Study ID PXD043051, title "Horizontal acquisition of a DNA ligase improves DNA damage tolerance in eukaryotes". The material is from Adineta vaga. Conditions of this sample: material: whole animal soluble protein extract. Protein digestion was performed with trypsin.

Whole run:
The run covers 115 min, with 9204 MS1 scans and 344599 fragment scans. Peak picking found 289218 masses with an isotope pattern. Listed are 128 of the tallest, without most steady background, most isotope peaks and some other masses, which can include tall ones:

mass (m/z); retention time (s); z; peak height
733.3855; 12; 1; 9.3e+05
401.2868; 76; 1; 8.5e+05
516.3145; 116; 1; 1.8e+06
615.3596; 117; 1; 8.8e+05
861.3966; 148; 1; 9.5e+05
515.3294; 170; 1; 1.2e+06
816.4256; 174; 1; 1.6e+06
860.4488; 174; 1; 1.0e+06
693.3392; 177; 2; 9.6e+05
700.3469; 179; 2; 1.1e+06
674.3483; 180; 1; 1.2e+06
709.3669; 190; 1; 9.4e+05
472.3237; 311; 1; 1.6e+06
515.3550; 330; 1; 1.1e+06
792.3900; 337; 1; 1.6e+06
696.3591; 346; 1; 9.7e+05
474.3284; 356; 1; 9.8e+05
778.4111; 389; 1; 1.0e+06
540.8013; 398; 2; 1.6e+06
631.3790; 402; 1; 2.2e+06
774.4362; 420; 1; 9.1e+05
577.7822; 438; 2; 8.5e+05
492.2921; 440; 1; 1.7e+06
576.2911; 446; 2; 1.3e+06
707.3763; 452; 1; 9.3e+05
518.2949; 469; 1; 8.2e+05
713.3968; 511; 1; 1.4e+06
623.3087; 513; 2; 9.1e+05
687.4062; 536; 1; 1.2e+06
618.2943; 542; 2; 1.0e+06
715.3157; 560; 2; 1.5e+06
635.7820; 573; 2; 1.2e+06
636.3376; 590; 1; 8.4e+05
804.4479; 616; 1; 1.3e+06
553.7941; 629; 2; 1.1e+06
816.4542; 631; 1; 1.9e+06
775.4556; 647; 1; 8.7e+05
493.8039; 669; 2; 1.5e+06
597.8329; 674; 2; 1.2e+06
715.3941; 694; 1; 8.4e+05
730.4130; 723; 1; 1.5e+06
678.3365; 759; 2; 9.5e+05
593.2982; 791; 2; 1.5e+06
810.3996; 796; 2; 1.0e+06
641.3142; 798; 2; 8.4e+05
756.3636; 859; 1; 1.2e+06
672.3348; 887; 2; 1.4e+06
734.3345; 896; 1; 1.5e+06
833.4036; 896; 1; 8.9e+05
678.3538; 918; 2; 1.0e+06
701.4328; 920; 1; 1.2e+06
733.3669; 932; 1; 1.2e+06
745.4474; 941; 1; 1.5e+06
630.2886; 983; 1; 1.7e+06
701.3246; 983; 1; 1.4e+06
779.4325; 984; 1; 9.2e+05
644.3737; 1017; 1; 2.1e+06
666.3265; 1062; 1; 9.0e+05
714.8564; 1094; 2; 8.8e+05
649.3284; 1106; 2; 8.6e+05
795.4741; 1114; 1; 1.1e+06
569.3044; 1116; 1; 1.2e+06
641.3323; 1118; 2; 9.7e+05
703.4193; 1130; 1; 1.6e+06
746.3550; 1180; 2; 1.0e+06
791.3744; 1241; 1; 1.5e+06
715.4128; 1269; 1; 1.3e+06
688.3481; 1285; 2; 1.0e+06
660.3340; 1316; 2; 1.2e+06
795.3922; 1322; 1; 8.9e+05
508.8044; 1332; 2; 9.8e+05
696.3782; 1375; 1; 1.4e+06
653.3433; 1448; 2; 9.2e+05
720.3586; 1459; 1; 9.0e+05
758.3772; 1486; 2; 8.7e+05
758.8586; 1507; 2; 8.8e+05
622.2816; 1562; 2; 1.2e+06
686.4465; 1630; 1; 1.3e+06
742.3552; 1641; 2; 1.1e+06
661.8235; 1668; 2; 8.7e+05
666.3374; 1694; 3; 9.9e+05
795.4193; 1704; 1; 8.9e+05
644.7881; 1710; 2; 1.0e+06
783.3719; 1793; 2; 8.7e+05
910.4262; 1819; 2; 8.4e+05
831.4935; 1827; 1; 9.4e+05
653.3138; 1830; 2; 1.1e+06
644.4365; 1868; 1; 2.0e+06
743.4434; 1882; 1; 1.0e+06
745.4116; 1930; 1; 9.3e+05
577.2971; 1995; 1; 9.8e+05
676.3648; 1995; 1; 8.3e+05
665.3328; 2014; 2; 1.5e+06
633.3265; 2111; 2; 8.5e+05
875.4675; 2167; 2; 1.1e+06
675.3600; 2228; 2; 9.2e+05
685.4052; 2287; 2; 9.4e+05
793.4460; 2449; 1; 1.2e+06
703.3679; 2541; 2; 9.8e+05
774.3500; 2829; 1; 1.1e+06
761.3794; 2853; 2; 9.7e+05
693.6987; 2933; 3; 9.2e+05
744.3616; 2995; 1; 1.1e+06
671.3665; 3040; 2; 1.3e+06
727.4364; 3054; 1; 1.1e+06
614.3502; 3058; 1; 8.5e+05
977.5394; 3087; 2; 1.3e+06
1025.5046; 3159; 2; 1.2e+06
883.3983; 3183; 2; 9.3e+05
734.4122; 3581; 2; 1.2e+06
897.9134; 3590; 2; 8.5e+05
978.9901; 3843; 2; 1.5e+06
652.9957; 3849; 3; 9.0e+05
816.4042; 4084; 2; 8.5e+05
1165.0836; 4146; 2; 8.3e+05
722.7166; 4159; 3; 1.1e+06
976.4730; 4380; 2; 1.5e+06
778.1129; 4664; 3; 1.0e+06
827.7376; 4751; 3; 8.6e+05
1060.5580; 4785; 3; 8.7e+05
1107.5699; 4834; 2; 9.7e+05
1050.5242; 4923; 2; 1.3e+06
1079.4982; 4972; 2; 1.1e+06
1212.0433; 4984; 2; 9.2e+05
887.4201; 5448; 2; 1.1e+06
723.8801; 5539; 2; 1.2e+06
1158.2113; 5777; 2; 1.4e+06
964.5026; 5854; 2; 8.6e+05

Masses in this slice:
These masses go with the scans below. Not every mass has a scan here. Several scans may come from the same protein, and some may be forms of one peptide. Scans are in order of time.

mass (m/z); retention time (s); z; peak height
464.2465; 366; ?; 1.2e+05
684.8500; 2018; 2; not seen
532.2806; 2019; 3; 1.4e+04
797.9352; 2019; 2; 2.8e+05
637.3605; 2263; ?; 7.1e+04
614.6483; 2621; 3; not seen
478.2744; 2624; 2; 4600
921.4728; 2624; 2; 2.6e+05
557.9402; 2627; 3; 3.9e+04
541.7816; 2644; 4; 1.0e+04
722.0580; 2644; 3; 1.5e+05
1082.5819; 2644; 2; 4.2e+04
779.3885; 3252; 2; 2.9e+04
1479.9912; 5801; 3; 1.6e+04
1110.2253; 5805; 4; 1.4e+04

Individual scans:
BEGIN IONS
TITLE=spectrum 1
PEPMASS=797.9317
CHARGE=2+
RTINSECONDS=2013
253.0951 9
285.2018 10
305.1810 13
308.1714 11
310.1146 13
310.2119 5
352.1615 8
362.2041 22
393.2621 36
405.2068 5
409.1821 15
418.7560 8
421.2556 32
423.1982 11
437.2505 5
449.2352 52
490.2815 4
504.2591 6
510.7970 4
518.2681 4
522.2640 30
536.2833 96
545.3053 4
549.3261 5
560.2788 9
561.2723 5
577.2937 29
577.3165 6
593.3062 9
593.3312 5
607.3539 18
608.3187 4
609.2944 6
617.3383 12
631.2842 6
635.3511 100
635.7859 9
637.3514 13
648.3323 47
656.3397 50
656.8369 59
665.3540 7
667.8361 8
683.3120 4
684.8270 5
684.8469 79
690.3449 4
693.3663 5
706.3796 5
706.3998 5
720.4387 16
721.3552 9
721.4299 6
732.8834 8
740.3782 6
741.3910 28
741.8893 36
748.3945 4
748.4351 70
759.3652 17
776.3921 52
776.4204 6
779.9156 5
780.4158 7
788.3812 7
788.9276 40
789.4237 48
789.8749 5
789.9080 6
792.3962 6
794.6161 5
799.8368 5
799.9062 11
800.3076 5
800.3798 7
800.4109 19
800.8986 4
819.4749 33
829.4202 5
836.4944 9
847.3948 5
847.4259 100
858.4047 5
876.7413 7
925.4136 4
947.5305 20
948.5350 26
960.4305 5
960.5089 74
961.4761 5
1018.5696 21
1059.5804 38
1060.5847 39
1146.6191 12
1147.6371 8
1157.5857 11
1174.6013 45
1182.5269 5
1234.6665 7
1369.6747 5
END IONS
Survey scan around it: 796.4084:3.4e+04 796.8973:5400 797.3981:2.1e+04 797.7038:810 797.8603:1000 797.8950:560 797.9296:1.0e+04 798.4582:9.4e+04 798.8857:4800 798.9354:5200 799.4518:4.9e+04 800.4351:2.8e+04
Candidate: ILGHDVIAQAQSGTGK
Probability correct: 0.99
What each peak is: 847.43 y9, 635.35 b6, 536.28 b5, 684.85 y14^2, 960.51 y10, 748.44 b7, 656.84 y13^2+i, 449.24 y5, 776.39 y8, 656.34 y13^2, 789.42 parent-NH3^2, 648.33 y7, 1174.60 y12, 788.93 parent-H2O^2, 1060.58 y11+i, 1059.58 y11, 393.26 a4, 741.89 y15^2+i, 819.47 b8, 421.26 b4, 577.29 y6, 741.39 y15^2, 362.20 y4, 1018.57 b10, 947.53 b9, 607.35 a6, 759.37 y8-NH3, 720.44 a7, 409.18 int(GHDV), 310.11 int(GHD), 305.18 y3, 617.34 b12^2, 1146.62 b11, 308.17 int(LGH), 423.20 int(LGHD), 1157.59 y12-NH3, 253.10 int(HD), 732.88 y15-NH3^2, 352.16 int(HDV), 829.42 y9-H2O, 518.27 b5-H2O

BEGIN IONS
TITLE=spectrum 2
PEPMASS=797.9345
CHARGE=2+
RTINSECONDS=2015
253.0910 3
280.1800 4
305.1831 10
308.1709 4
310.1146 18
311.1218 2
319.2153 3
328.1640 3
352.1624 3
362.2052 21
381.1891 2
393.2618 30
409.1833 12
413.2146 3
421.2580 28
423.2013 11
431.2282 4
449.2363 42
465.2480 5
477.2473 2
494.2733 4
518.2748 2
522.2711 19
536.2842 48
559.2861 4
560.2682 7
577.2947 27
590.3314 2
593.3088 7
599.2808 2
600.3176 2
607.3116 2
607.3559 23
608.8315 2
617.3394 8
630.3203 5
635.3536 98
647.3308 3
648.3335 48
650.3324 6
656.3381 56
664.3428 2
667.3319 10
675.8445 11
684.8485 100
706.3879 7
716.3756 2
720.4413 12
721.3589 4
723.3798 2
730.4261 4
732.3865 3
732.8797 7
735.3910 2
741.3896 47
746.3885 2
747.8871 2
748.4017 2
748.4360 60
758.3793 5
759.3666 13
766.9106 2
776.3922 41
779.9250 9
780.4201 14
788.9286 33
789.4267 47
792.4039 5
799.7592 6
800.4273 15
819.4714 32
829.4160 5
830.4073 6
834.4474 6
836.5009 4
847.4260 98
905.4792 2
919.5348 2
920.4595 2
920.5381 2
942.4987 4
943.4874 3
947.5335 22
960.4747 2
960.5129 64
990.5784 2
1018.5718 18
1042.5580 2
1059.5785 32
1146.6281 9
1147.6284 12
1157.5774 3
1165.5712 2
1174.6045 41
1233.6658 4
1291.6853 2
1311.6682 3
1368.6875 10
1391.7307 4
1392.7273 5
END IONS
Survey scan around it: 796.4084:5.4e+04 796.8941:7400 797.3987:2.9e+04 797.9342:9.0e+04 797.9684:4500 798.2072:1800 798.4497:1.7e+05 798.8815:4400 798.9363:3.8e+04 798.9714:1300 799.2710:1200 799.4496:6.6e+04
The same precursor as scan 1 and at about the same time. Shared peaks include that scan's y8, y9, y10, y11, y12, y13^2, y14^2 and y15^2.
Candidate: ILGHDVIAQAQSGTGK
Probability correct: 0.99
What each peak is: 684.85 y14^2, 635.35 b6, 847.43 y9, 960.51 y10, 748.44 b7, 656.34 y13^2, 536.28 b5, 648.33 y7, 741.39 y15^2, 789.43 parent-NH3^2, 449.24 y5, 1174.60 y12, 776.39 y8, 788.93 parent-H2O^2, 819.47 b8, 1059.58 y11, 393.26 a4, 421.26 b4, 577.29 y6, 607.36 a6, 947.53 b9, 362.21 y4, 310.11 int(GHD), 1018.57 b10, 759.37 y8-NH3, 409.18 int(GHDV), 1147.63 b11+i, 720.44 a7, 423.20 int(LGHD), 675.84 y14-H2O^2, 1368.69 y14, 305.18 y3, 1146.63 b11, 617.34 b12^2, 732.88 y15-NH3^2, 560.27 y6-NH3, 830.41 y9-NH3, 758.38 y8-H2O, 829.42 y9-H2O, 630.32 y7-H2O, 1392.73 b14+i, 465.25 int(HDVI), 559.29 y6-H2O, 730.43 b7-H2O, 431.23 y5-H2O, 942.50 y10-H2O, 1391.73 b14, 1233.67 b12, 308.17 int(LGH), 1311.67 y13, 1157.58 y12-NH3, 732.39 y15-H2O^2, 352.16 int(HDV), 943.49 y10-NH3, 328.16 int(QAQ), 647.33 y13-H2O^2, 920.54 a9+i, 518.27 b5-H2O, 919.53 a9, 990.58 a10, 1042.56 y11-NH3

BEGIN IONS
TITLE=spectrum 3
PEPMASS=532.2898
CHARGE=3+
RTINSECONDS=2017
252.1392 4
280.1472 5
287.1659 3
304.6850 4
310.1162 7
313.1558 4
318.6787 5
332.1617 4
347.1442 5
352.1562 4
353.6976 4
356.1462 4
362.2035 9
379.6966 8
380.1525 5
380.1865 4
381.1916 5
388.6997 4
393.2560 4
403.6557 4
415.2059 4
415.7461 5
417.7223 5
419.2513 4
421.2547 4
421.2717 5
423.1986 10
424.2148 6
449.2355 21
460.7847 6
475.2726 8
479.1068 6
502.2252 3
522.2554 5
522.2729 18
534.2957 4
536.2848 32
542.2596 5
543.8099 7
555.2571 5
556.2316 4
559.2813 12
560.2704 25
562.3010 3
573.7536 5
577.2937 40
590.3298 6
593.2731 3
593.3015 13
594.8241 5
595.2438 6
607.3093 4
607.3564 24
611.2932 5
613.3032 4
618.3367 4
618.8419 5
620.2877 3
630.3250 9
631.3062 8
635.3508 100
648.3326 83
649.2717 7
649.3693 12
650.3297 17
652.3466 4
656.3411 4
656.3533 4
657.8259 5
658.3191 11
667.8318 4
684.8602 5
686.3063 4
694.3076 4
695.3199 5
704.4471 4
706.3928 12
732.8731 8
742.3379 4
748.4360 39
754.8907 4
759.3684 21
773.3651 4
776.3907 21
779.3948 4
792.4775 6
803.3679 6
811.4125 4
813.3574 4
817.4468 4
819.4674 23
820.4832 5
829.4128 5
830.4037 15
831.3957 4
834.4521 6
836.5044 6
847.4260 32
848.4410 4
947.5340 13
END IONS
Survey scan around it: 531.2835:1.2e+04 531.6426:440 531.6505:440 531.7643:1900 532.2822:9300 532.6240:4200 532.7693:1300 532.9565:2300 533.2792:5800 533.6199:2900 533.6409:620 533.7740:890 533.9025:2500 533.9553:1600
Same neutral mass as scan 1, in a different charge state and at about the same time. The peaks in common include that scan's b9, y4, y5, y6, y7, y8, y9 and y13^2.
Candidate: ILGHDVIAQAQSGTGK
Probability correct: 0.99
What each peak is: 635.35 b6, 648.33 y7, 577.29 y6, 748.44 b7, 536.28 b5, 847.43 y9, 560.27 y6-NH3, 607.36 a6, 819.47 b8, 759.37 y8-NH3, 776.39 y8, 449.24 y5, 830.40 y9-NH3, 947.53 b9, 559.28 y6-H2O, 423.20 int(LGHD), 362.20 y4, 630.33 y7-H2O, 631.31 y7-NH3, 379.70 y8-H2O^2, 732.87 y15-NH3^2, 310.12 int(GHD), 424.21 y9^2, 280.15 y6-H2O^2, 829.41 y9-H2O, 388.70 y8^2, 415.21 y9-H2O^2, 421.25 b4, 380.19 y8-NH3^2, 656.34 y13^2

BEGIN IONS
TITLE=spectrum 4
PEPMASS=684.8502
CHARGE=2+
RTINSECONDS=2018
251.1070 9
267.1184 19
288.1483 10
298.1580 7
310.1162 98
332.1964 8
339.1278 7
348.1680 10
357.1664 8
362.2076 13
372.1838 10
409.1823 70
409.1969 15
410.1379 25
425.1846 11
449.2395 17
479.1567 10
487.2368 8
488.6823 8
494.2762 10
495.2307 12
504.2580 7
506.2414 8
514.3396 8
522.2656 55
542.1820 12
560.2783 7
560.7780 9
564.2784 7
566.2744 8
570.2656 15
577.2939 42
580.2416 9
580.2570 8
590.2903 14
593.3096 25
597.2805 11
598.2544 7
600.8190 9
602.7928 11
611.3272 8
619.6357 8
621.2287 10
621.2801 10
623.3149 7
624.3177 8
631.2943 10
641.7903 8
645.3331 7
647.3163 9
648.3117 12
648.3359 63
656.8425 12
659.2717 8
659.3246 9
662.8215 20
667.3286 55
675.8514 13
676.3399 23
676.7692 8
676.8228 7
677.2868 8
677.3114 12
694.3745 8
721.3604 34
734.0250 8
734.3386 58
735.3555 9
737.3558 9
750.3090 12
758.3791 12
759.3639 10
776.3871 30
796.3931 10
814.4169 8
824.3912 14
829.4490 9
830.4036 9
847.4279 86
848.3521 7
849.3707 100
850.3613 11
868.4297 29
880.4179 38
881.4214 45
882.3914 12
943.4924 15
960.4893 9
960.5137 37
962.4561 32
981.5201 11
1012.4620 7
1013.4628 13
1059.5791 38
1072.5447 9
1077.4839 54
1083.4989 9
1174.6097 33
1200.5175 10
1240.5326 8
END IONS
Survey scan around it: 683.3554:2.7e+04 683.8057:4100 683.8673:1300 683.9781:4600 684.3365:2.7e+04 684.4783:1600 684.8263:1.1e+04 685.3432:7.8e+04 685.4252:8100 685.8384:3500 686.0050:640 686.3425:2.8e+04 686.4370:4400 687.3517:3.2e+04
Compared with scan 3, this peptide measures about 226.16 Da lighter. Recurring here: that scan's y4, y5, y6, y7, y8 and y9. Moved by the same mass: scan 3's b5 to 310.12 (b2 here), b6 to 409.18 (b3 here), b7 to 522.27 (b4 here), b8 to 593.31 (b5 here), b9 to 721.36 (b6 here).
Candidate: [Carbamidomethyl]-HDVIAQAQSGTGK
Probability correct: 0.70
Also possible: H[Carbamidomethyl]DVIAQAQSGTGK (0.15)
What each peak is for the first candidate: 310.12 b2, 847.43 y9, 409.18 b3, 648.34 y7, 522.27 b4, 577.29 y6, 1059.58 y11, 960.51 y10, 721.36 b6, 1174.61 y12, 776.39 y8, 593.31 b5, 676.34 parent-NH3^2, 449.24 y5, 943.49 y10-NH3, 675.85 parent-H2O^2, 362.21 y4, 758.38 y8-H2O, 602.79 b12-H2O^2, 494.28 a4, 631.29 y7-NH3, 759.36 y8-NH3, 830.40 y9-NH3, 504.26 b9^2, 560.28 y6-NH3

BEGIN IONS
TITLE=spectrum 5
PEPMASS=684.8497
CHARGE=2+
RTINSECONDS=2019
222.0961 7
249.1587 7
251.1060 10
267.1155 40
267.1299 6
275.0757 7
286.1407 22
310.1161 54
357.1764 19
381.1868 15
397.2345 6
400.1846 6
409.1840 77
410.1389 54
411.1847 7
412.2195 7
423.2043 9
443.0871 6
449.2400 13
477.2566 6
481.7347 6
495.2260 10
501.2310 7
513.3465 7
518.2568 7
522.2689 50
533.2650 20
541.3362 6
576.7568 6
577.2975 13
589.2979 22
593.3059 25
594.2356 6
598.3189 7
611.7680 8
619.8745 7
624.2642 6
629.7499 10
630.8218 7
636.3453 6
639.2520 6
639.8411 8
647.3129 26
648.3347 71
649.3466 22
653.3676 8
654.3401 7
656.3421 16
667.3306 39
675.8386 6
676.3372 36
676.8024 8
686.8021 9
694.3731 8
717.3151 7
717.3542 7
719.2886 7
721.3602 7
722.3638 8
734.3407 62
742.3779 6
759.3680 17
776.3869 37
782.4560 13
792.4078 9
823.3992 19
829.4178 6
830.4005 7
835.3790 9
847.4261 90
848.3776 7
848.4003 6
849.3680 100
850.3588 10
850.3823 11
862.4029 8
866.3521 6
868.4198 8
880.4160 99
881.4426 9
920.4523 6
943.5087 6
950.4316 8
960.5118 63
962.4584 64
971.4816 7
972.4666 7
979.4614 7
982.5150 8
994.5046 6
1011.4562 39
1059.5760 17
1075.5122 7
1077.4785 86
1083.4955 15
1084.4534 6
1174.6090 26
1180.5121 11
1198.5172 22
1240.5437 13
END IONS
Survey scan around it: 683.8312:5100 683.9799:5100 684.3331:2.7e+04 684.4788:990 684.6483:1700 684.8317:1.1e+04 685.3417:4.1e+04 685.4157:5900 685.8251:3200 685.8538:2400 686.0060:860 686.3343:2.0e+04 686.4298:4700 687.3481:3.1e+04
Relative to scan 3, this peptide measures about 226.16 Da lighter. The peaks in common include scan 3's y5, y6, y7, y8 and y9. Moved by the same mass: scan 3's b5 to 310.12 (b2 here), b6 to 409.18 (b3 here), b7 to 522.27 (b4 here), b8 to 593.31 (b5 here), b9 to 721.36 (b6 here).
Candidate: [Carbamidomethyl]-HDVIAQAQSGTGK
Probability correct: 0.50
Also possible: H[Carbamidomethyl]DVIAQAQSGTGK (0.35)
What each peak is for the first candidate: 847.43 y9, 409.18 b3, 648.33 y7, 960.51 y10, 310.12 b2, 522.27 b4, 776.39 y8, 676.34 parent-NH3^2, 1174.61 y12, 593.31 b5, 1059.58 y11, 759.37 y8-NH3, 381.19 a3, 449.24 y5, 577.30 y6, 792.41 b7, 721.36 b6, 830.40 y9-NH3, 675.84 parent-H2O^2, 920.45 b8, 829.42 y9-H2O

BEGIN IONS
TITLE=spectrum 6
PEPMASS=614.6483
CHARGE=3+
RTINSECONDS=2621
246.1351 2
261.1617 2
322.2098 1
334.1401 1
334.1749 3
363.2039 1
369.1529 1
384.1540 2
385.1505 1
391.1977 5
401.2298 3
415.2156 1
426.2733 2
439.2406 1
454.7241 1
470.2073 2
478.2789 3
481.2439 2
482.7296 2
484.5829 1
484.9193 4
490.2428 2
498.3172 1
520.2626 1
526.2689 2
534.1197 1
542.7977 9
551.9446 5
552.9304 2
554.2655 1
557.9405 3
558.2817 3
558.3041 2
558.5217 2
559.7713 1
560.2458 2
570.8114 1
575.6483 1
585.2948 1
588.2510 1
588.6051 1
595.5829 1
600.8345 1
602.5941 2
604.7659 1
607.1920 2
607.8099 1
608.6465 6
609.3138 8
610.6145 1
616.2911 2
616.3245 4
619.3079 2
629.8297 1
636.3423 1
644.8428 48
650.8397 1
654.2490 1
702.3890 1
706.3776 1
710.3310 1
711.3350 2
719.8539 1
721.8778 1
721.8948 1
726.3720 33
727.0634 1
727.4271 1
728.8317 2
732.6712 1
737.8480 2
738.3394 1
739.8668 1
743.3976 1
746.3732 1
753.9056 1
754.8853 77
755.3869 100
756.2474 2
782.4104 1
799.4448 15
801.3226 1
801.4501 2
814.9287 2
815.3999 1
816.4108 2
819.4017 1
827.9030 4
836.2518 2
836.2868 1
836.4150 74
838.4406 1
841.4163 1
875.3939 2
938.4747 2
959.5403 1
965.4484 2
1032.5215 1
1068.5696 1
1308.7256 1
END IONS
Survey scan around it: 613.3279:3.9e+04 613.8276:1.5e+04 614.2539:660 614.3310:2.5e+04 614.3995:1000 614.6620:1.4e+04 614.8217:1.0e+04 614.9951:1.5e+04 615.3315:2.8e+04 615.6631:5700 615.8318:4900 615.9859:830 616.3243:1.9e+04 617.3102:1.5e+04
Candidate: GIYGYGFERPSAIQQR
Probability correct: 0.99
What each peak is: 755.39 y13^2+i, 754.89 y13^2, 836.42 y14^2, 644.84 y11^2, 726.37 y12^2, 799.44 y7, 542.80 y9^2, 608.65 parent-H2O^3, 391.20 b4, 616.32 y10^2, 827.90 y14-NH3^2, 478.28 y8^2, 334.17 b3, 490.24 int(GFER), 384.15 int(YGY), 526.27 a5, 363.20 a4, 334.14 int(GFE), 746.37 y13-NH3^2, 607.81 y10-NH3^2, 554.27 b5, 782.41 y7-NH3, 702.39 y6

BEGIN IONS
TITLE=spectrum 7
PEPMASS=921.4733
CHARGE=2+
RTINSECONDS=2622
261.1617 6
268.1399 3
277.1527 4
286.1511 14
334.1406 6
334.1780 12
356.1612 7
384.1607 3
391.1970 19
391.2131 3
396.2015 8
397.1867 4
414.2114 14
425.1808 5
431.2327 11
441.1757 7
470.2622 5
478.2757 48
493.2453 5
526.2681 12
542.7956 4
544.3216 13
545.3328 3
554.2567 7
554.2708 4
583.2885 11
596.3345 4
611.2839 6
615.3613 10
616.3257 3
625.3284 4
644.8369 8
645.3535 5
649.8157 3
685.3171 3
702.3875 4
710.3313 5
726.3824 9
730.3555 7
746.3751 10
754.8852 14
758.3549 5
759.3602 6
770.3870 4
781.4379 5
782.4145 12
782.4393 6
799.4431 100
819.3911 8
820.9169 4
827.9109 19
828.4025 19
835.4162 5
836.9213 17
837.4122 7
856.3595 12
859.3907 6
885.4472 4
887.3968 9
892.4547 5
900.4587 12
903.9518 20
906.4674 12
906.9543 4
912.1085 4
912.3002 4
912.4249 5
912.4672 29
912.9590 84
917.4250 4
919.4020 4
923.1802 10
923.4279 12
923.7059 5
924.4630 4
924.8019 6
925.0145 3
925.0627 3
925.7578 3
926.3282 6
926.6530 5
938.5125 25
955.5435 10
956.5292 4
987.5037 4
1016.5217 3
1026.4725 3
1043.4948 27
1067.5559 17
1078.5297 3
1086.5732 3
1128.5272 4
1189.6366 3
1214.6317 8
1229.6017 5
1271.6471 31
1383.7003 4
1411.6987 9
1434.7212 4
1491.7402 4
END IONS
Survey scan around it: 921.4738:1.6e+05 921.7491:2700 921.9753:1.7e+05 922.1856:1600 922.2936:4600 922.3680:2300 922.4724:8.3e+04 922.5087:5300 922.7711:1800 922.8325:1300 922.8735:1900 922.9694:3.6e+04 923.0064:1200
Same neutral mass as scan 6, at another charge and at about the same time. Shared peaks include that scan's y6, y7, y8^2, y9^2, y10^2, y11^2, y12^2 and y13^2.
Candidate: GIYGYGFERPSAIQQR
Probability correct: 0.99
What each peak is: 799.44 y7, 912.96 parent-NH3^2, 478.28 y8^2, 1271.65 y11-NH3, 912.47 parent-H2O^2, 1043.49 b9, 938.51 y8-NH3, 391.20 b4, 827.91 y14-NH3^2, 1067.56 y9-NH3, 414.21 y3-NH3, 286.15 y2-NH3, 754.89 y13^2, 544.32 y4, 334.18 b3, 526.27 a5, 782.41 y7-NH3, 431.23 y3, 583.29 a6, 955.54 y8, 615.36 y5, 746.38 y13-NH3^2, 1411.70 b13, 887.40 b8, 726.38 y12^2, 1214.63 y10-NH3, 644.84 y11^2, 441.18 int(YGYG), 730.36 a7, 554.26 b5, 334.14 int(GFE), 611.28 b6, 758.35 b7, 425.18 int(GYGF), 781.44 y7-H2O, 277.15 int(IY), 542.80 y9^2, 702.39 y6, 770.39 b14^2, 1434.72 y12-NH3, 1491.74 y13-NH3, 1383.70 a13, 625.33 int(PSAIQQ), 1026.47 b9-NH3, 649.82 b12^2, 616.33 y10^2

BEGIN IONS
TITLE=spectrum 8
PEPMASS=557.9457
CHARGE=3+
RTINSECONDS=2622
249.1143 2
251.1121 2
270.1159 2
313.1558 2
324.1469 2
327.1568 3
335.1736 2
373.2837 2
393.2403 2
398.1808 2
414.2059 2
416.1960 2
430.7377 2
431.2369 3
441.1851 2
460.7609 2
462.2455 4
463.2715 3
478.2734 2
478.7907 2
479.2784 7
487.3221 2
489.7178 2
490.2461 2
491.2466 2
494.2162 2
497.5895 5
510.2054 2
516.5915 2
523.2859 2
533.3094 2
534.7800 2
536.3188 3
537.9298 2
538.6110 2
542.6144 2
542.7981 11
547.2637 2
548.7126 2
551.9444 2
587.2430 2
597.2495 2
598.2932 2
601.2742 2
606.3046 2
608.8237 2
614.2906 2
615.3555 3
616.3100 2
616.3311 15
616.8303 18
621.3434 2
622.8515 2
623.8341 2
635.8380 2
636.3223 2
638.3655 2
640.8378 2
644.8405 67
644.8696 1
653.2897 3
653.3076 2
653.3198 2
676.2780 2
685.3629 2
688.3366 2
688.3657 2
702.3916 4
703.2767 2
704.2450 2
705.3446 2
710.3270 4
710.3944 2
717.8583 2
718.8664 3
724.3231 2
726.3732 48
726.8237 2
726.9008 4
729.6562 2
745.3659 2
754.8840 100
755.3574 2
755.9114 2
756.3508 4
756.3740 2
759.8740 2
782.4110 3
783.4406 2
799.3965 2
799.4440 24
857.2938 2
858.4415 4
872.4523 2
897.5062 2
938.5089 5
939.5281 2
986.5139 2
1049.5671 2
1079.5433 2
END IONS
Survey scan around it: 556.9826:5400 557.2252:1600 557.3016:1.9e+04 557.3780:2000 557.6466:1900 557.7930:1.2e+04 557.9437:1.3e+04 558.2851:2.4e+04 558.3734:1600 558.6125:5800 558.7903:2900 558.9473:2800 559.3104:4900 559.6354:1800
Against scan 6, this peptide measures about 170.11 Da lighter. Recurring here: scan 6's y6, y7, y8^2, y9^2, y10^2, y11^2, y12^2 and y13^2.
Candidate: YGYGFERPSAIQQR
Probability correct: 0.99
What each peak is: 754.88 y13^2, 644.84 y11^2, 726.37 y12^2, 799.44 y7, 616.83 y10^2+i, 616.33 y10^2, 542.80 y9^2, 938.51 y8-NH3, 702.39 y6, 431.24 y3, 615.36 y5, 782.41 y7-NH3, 414.21 y3-NH3, 635.84 y11-H2O^2, 636.32 y11-NH3^2, 685.36 y6-NH3, 717.86 y12-NH3^2, 551.94 parent-H2O^3, 478.27 y8^2

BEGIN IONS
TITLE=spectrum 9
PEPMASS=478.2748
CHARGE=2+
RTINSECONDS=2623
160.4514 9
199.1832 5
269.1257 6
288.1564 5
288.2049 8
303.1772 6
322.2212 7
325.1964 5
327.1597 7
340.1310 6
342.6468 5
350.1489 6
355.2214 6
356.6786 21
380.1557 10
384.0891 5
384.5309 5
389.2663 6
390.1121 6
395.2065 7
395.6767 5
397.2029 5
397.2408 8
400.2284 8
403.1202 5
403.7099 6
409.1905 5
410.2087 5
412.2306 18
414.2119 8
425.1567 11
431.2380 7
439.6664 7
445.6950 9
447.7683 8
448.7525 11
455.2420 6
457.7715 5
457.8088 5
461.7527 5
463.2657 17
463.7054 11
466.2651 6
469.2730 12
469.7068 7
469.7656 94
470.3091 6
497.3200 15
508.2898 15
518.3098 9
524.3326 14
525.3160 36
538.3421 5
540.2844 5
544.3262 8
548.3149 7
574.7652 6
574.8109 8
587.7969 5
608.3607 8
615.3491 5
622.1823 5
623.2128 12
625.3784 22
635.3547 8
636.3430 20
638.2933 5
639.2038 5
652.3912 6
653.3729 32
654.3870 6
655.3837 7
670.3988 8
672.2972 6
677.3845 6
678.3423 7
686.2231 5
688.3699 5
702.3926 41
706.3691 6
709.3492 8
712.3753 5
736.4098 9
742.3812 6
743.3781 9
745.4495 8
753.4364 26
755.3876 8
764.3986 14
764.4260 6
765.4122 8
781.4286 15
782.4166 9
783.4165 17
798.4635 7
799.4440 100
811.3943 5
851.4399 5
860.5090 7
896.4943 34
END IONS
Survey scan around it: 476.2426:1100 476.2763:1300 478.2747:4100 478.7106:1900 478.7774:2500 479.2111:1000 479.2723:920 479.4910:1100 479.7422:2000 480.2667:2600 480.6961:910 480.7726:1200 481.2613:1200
Against scan 8, the neutral mass is about 716.28 Da lighter. Recurring here: that scan's y3, y5, y6 and y7.
Candidate: RPSAIQQR
Probability correct: 0.99
What each peak is: 799.44 y7, 469.77 parent-NH3^2, 702.39 y6, 525.32 b5, 653.37 b6, 753.44 a7, 625.38 a6, 636.34 b6-NH3, 412.23 b4, 497.32 a5, 781.43 b7, 508.29 b5-NH3, 764.40 b7-NH3, 469.27 parent-H2O^2, 782.42 y7-NH3, 635.35 b6-H2O, 400.23 y7^2, 414.21 y3-NH3, 544.33 y4, 395.21 b4-NH3, 431.24 y3, 303.18 y2, 615.35 y5

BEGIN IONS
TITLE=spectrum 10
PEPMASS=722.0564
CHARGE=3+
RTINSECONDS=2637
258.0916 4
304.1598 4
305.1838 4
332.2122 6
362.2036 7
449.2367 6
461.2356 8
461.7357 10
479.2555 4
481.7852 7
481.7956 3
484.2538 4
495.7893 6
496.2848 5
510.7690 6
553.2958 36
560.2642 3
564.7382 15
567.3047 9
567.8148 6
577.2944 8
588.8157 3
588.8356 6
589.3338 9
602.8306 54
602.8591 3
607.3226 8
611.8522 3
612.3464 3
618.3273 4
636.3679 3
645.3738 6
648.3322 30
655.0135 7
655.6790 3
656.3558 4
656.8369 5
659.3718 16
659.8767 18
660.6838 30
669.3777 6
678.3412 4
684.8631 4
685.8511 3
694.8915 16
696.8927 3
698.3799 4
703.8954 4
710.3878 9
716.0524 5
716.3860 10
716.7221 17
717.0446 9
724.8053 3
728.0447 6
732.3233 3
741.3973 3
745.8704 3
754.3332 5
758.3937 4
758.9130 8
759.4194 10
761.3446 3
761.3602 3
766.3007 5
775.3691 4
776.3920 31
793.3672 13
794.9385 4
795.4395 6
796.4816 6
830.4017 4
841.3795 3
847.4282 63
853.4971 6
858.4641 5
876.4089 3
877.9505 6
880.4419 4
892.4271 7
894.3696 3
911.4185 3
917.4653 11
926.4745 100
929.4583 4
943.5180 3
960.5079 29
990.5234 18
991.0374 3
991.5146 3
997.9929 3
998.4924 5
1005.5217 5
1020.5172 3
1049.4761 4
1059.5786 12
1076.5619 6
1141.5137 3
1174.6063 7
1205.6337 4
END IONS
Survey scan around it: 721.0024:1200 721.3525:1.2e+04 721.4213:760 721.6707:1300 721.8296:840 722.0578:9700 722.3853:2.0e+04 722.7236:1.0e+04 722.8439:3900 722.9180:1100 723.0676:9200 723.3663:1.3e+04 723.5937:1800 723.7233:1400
Relative to scan 2, this peptide measures about 569.29 Da heavier. Shared peaks include scan 2's y6, y7, y8, y9, y10, y11, y12 and y15^2.
Candidate: AIKPC[Carbamidomethyl]ILGHDVIAQAQSGTGK
Probability correct: 0.99
What each peak is: 926.47 y18^2, 847.43 y9, 602.83 b11^2, 553.30 b10^2, 776.39 y8, 648.33 y7, 660.68 y19^3, 960.51 y10, 990.52 y19^2, 659.88 b12^2+i, 716.72 parent-NH3^3+i, 694.89 b13^2, 659.37 b12^2, 1059.58 y11, 917.47 y18-H2O^2, 759.42 b14^2+i, 716.39 parent-NH3^3, 577.29 y6, 758.91 b14^2, 1174.61 y12, 362.20 y4, 877.95 y17^2, 853.50 b8, 449.24 y5, 796.48 b7, 716.05 parent-H2O^3, 858.46 b16^2, 678.34 int(PC[Carbamidomethyl]ILGH), 830.40 y9-NH3, 305.18 y3, 258.09 int(PC[Carbamidomethyl]), 698.38 y20^3, 560.26 y6-NH3, 741.40 y15^2

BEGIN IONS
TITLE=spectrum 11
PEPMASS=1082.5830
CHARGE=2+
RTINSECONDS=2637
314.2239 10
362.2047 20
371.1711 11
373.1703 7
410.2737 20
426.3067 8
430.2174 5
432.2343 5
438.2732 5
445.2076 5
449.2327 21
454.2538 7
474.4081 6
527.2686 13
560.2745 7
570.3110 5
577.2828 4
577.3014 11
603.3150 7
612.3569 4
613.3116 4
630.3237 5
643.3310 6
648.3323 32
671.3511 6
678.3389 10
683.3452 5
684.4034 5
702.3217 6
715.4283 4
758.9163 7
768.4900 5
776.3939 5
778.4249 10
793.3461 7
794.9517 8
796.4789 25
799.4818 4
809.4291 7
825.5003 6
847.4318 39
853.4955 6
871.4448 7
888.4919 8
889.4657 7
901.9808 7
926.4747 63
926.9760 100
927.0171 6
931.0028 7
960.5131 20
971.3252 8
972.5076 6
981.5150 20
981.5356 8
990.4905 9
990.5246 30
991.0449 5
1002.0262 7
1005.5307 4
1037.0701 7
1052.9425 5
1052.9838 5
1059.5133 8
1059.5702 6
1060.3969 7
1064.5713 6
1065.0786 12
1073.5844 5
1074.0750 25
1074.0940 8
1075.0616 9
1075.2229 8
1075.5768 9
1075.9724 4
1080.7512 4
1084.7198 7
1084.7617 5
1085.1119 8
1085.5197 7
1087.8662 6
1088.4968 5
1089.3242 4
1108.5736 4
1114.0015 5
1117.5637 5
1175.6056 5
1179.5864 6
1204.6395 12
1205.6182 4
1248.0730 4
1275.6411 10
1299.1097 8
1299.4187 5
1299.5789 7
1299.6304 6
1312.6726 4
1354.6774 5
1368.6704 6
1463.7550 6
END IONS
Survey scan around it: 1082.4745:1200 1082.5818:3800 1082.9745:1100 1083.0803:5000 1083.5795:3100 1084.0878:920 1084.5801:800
Same neutral mass as scan 10, at another charge and at about the same time. Recurring here: that scan's y6, y7, y8, y9, y10, y11, y18^2 and y19^2.
Candidate: AIKPC[Carbamidomethyl]ILGHDVIAQAQSGTGK
Probability correct: 0.99
What each peak is: 926.98 y18^2+i, 926.47 y18^2, 847.43 y9, 648.33 y7, 990.52 y19^2, 1074.08 parent-NH3^2, 796.48 b7, 449.23 y5, 960.51 y10, 981.52 y19-H2O^2, 410.27 b4, 362.20 y4, 1204.64 b11, 577.30 y6, 678.34 int(PC[Carbamidomethyl]ILGH), 1074.09 parent-H2O^2+i, 758.92 b14^2, 560.27 y6-NH3, 901.98 b17^2, 1368.67 y14, 972.51 b19-NH3^2, 853.50 b8, 1059.57 y11, 825.50 a8, 1463.76 y15-H2O, 776.39 y8, 570.31 b5, 630.32 y7-H2O, 1073.58 parent-H2O^2

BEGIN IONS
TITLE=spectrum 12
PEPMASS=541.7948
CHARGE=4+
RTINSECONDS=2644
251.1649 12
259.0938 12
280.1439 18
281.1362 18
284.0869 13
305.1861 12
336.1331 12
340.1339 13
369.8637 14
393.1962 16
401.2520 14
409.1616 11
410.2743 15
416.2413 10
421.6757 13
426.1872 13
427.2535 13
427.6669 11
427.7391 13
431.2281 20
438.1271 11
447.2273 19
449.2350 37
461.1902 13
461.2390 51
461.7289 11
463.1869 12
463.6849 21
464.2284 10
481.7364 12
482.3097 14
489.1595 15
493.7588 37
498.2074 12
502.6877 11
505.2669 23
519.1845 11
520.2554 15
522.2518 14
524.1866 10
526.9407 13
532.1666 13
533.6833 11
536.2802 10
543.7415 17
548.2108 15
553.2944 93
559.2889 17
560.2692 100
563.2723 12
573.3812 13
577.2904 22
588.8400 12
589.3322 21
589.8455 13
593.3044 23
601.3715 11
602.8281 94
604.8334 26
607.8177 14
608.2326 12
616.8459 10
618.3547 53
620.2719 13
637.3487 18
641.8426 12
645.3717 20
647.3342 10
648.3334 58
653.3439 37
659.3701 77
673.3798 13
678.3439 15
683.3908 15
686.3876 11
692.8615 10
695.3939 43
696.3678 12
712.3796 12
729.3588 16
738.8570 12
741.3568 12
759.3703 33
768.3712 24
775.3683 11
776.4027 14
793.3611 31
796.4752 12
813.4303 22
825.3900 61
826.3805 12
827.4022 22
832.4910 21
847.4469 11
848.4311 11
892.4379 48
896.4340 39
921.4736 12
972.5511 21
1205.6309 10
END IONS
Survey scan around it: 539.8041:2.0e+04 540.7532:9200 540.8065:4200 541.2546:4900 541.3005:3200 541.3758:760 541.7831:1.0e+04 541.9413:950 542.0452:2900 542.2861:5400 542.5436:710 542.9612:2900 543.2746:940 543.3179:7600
Same neutral mass as scan 11, in a different charge state and at about the same time. The peaks in common include that scan's b4, b7, y5, y6 and y7.
Candidate: AIKPC[Carbamidomethyl]ILGHDVIAQAQSGTGK
Probability correct: 0.99
What each peak is: 560.27 y6-NH3, 602.83 b11^2, 553.29 b10^2, 659.37 b12^2, 648.33 y7, 449.24 y5, 759.37 y8-NH3, 577.29 y6, 972.55 b9-H2O, 431.23 y5-H2O, 280.14 y6-H2O^2, 559.29 y6-H2O, 410.27 b4, 678.34 int(PC[Carbamidomethyl]ILGH), 683.39 b6, 427.25 b8^2, 921.47 b18-H2O^2, 796.48 b7, 305.19 y3, 686.39 b13-NH3^2, 647.33 y13-H2O^2

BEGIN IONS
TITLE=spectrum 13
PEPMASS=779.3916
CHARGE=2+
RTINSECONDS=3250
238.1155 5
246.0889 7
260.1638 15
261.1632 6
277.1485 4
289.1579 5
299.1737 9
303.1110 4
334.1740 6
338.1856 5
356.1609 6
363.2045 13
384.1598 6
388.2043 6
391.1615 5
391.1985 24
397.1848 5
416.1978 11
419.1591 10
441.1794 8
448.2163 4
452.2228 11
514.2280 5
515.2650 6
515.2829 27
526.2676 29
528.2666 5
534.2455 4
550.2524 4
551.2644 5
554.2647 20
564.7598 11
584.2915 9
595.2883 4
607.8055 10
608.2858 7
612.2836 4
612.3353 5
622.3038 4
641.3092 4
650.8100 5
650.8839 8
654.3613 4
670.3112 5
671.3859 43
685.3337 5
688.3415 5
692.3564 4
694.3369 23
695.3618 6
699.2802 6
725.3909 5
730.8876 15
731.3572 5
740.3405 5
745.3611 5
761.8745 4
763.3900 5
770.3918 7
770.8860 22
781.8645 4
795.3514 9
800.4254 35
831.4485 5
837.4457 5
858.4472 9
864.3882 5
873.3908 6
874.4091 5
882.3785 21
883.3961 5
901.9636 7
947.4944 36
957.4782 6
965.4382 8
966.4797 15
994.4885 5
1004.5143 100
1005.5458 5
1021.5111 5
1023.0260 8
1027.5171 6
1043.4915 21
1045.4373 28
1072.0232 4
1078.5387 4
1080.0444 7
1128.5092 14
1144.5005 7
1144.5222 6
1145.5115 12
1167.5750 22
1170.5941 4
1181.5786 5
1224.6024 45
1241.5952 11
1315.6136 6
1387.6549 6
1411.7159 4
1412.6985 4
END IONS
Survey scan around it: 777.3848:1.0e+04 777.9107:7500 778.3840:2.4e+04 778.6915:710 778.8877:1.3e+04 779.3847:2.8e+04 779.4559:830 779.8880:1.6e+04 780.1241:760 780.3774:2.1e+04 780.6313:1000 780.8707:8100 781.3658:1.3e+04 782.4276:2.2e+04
Compared with scan 6, this peptide measures about 284.15 Da lighter. Shared peaks include that scan's b3, b4 and b5. Shifted by that mass, divided by the ion's charge: that scan's y7 to 515.28 (y5 here), y12^2 to 584.29 (y10^2 here), y14^2 to 694.34 (y12^2 here).
Candidate: GIYGYGFERPSAIQ
Probability correct: 0.99
What each peak is: 1004.51 y9, 1224.60 y11, 671.39 y6, 947.49 y8, 800.43 y7, 526.27 a5, 515.28 y5, 391.20 b4, 694.34 y12^2, 770.89 parent-NH3^2, 1167.58 y10, 1043.49 b9, 554.26 b5, 260.16 y2, 363.20 a4, 584.29 y10^2, 441.18 int(YGYG), 770.39 parent-H2O^2, 334.17 b3, 1387.65 y12, 740.34 b7-H2O, 685.33 y12-H2O^2, 641.31 b12-NH3^2, 654.36 y6-NH3, 1411.72 b13

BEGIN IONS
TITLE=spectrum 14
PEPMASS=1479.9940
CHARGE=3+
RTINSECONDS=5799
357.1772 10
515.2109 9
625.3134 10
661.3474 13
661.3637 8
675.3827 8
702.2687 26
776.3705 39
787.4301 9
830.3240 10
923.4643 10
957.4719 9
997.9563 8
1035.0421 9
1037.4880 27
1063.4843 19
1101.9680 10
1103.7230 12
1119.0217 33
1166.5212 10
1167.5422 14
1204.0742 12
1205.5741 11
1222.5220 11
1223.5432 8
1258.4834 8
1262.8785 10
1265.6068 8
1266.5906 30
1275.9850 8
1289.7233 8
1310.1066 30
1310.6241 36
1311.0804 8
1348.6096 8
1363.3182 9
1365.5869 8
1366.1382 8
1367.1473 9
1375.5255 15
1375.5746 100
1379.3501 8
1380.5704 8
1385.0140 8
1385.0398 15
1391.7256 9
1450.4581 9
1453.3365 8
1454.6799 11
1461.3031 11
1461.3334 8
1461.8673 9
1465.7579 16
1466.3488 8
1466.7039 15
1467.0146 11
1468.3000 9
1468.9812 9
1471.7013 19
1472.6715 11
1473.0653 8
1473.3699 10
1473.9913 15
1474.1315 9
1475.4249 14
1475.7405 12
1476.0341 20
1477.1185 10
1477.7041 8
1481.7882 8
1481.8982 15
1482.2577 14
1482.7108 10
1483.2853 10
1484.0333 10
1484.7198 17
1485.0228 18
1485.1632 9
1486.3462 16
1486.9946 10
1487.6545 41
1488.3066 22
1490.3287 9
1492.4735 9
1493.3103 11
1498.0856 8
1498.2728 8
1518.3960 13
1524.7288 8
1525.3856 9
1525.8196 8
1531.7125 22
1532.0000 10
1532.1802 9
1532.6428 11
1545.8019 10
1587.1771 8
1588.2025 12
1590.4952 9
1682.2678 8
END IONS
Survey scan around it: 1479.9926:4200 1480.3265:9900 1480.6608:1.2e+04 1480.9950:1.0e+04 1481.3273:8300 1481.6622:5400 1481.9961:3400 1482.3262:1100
Candidate: none found

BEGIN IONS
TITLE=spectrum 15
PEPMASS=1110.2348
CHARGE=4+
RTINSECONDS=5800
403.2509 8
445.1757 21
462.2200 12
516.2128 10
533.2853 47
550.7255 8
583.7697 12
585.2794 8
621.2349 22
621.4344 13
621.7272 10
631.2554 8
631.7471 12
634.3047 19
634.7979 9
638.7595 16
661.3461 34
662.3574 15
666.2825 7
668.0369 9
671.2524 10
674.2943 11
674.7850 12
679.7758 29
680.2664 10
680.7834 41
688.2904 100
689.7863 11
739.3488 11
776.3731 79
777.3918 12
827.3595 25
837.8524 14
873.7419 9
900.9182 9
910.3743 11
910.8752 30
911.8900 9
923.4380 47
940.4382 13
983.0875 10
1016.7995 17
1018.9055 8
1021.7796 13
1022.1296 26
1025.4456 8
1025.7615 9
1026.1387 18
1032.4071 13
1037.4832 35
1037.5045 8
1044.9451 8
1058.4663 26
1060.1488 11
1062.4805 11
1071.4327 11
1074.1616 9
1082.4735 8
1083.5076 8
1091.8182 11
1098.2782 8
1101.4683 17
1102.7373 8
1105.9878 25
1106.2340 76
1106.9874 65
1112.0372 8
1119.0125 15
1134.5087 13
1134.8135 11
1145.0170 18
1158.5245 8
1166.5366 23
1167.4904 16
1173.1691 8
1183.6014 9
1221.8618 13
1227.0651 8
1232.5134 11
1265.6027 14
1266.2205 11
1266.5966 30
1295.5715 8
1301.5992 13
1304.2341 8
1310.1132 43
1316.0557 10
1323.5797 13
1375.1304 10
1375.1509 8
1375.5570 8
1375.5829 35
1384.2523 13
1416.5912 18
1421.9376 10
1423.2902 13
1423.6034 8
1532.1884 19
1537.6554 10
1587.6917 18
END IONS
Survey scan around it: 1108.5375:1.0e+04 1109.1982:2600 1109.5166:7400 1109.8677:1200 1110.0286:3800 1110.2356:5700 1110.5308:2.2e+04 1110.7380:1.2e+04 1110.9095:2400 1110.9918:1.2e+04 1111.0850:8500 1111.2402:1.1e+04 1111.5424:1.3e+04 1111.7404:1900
Candidate: DK[Carbamidomethyl]NDTPQNSSSGVPSMEPDGTIESNWNEVVENFDQMNLR
Probability correct: 0.25
What each peak is: 776.37 y6, 1106.23 parent-NH3^4+i, 923.44 y7, 533.29 y4, 1037.48 y8, 661.35 y5, 1105.99 parent-NH3^4, 1166.54 y9, 445.18 int(PSME), 1101.47 b21^2, 1119.01 y18^2, 1265.60 y10, 462.22 y7^2, 583.77 y9^2, 1062.48 y17^2, 1537.66 b28^2, 1295.57 y22-NH3^2

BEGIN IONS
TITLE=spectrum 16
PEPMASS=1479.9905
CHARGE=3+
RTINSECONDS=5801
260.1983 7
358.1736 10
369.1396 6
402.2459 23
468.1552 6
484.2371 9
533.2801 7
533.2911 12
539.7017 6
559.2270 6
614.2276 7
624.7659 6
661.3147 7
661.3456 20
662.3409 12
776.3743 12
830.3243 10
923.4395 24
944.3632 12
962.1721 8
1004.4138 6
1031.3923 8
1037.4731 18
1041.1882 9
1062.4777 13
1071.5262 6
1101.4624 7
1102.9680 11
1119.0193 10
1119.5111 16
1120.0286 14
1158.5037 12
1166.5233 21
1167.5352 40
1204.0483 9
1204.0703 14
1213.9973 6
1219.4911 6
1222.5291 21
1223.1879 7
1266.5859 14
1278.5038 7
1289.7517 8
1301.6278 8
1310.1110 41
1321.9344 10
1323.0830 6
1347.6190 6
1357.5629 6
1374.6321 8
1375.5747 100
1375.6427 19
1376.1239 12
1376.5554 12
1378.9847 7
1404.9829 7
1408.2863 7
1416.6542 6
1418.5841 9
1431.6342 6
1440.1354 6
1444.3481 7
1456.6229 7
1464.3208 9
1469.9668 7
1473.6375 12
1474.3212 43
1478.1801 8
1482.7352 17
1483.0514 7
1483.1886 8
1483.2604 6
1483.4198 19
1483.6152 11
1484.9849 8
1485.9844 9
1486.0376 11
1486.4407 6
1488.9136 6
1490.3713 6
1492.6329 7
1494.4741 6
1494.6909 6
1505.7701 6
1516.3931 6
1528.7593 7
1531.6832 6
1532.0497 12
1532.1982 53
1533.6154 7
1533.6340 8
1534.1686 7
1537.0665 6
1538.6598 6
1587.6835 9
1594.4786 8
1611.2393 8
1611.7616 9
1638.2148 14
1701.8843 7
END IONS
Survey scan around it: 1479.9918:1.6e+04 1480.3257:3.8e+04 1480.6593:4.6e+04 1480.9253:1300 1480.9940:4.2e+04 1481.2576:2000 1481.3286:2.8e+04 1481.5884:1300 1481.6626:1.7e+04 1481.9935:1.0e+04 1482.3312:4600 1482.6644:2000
Candidate: no reliable match

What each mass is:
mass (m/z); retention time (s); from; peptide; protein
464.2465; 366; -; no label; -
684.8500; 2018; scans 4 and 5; [Carbamidomethyl]-HDVIAQAQSGTGK (site uncertain); RNA helicase (A0A814TYV4)
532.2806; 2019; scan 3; ILGHDVIAQAQSGTGK; RNA helicase (A0A814TYV4)
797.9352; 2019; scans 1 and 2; ILGHDVIAQAQSGTGK; RNA helicase (A0A814TYV4)
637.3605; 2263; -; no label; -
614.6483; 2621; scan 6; GIYGYGFERPSAIQQR; RNA helicase (A0A814TYV4)
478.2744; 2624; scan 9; RPSAIQQR; RNA helicase (A0A814TYV4)
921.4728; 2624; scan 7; GIYGYGFERPSAIQQR; RNA helicase (A0A814TYV4)
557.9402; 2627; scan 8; YGYGFERPSAIQQR; RNA helicase (A0A814TYV4)
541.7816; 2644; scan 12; AIKPC[Carbamidomethyl]ILGHDVIAQAQSGTGK; RNA helicase (A0A814TYV4)
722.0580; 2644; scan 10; AIKPC[Carbamidomethyl]ILGHDVIAQAQSGTGK; RNA helicase (A0A814TYV4)
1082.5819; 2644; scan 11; AIKPC[Carbamidomethyl]ILGHDVIAQAQSGTGK; RNA helicase (A0A814TYV4)
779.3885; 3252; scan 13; GIYGYGFERPSAIQ; RNA helicase (A0A814TYV4)
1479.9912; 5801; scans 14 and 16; no label; -
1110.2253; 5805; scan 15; DK[Carbamidomethyl]NDTPQNSSSGVPSMEPDGTIESNWNEVVENFDQMNLR (only a guess); RNA helicase (A0A814TYV4), if the peptide is right

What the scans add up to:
- Scans 1, 2, 3, 4, 5, 6, 7, 8, 9, 10, 11, 12 and 13: 7 peptides of RNA helicase (EDS130_LOCUS23447, A0A814TYV4, Adineta ricciae). These scans cover residues 75-111 of its 434 residues. Scan 15 may belong here too.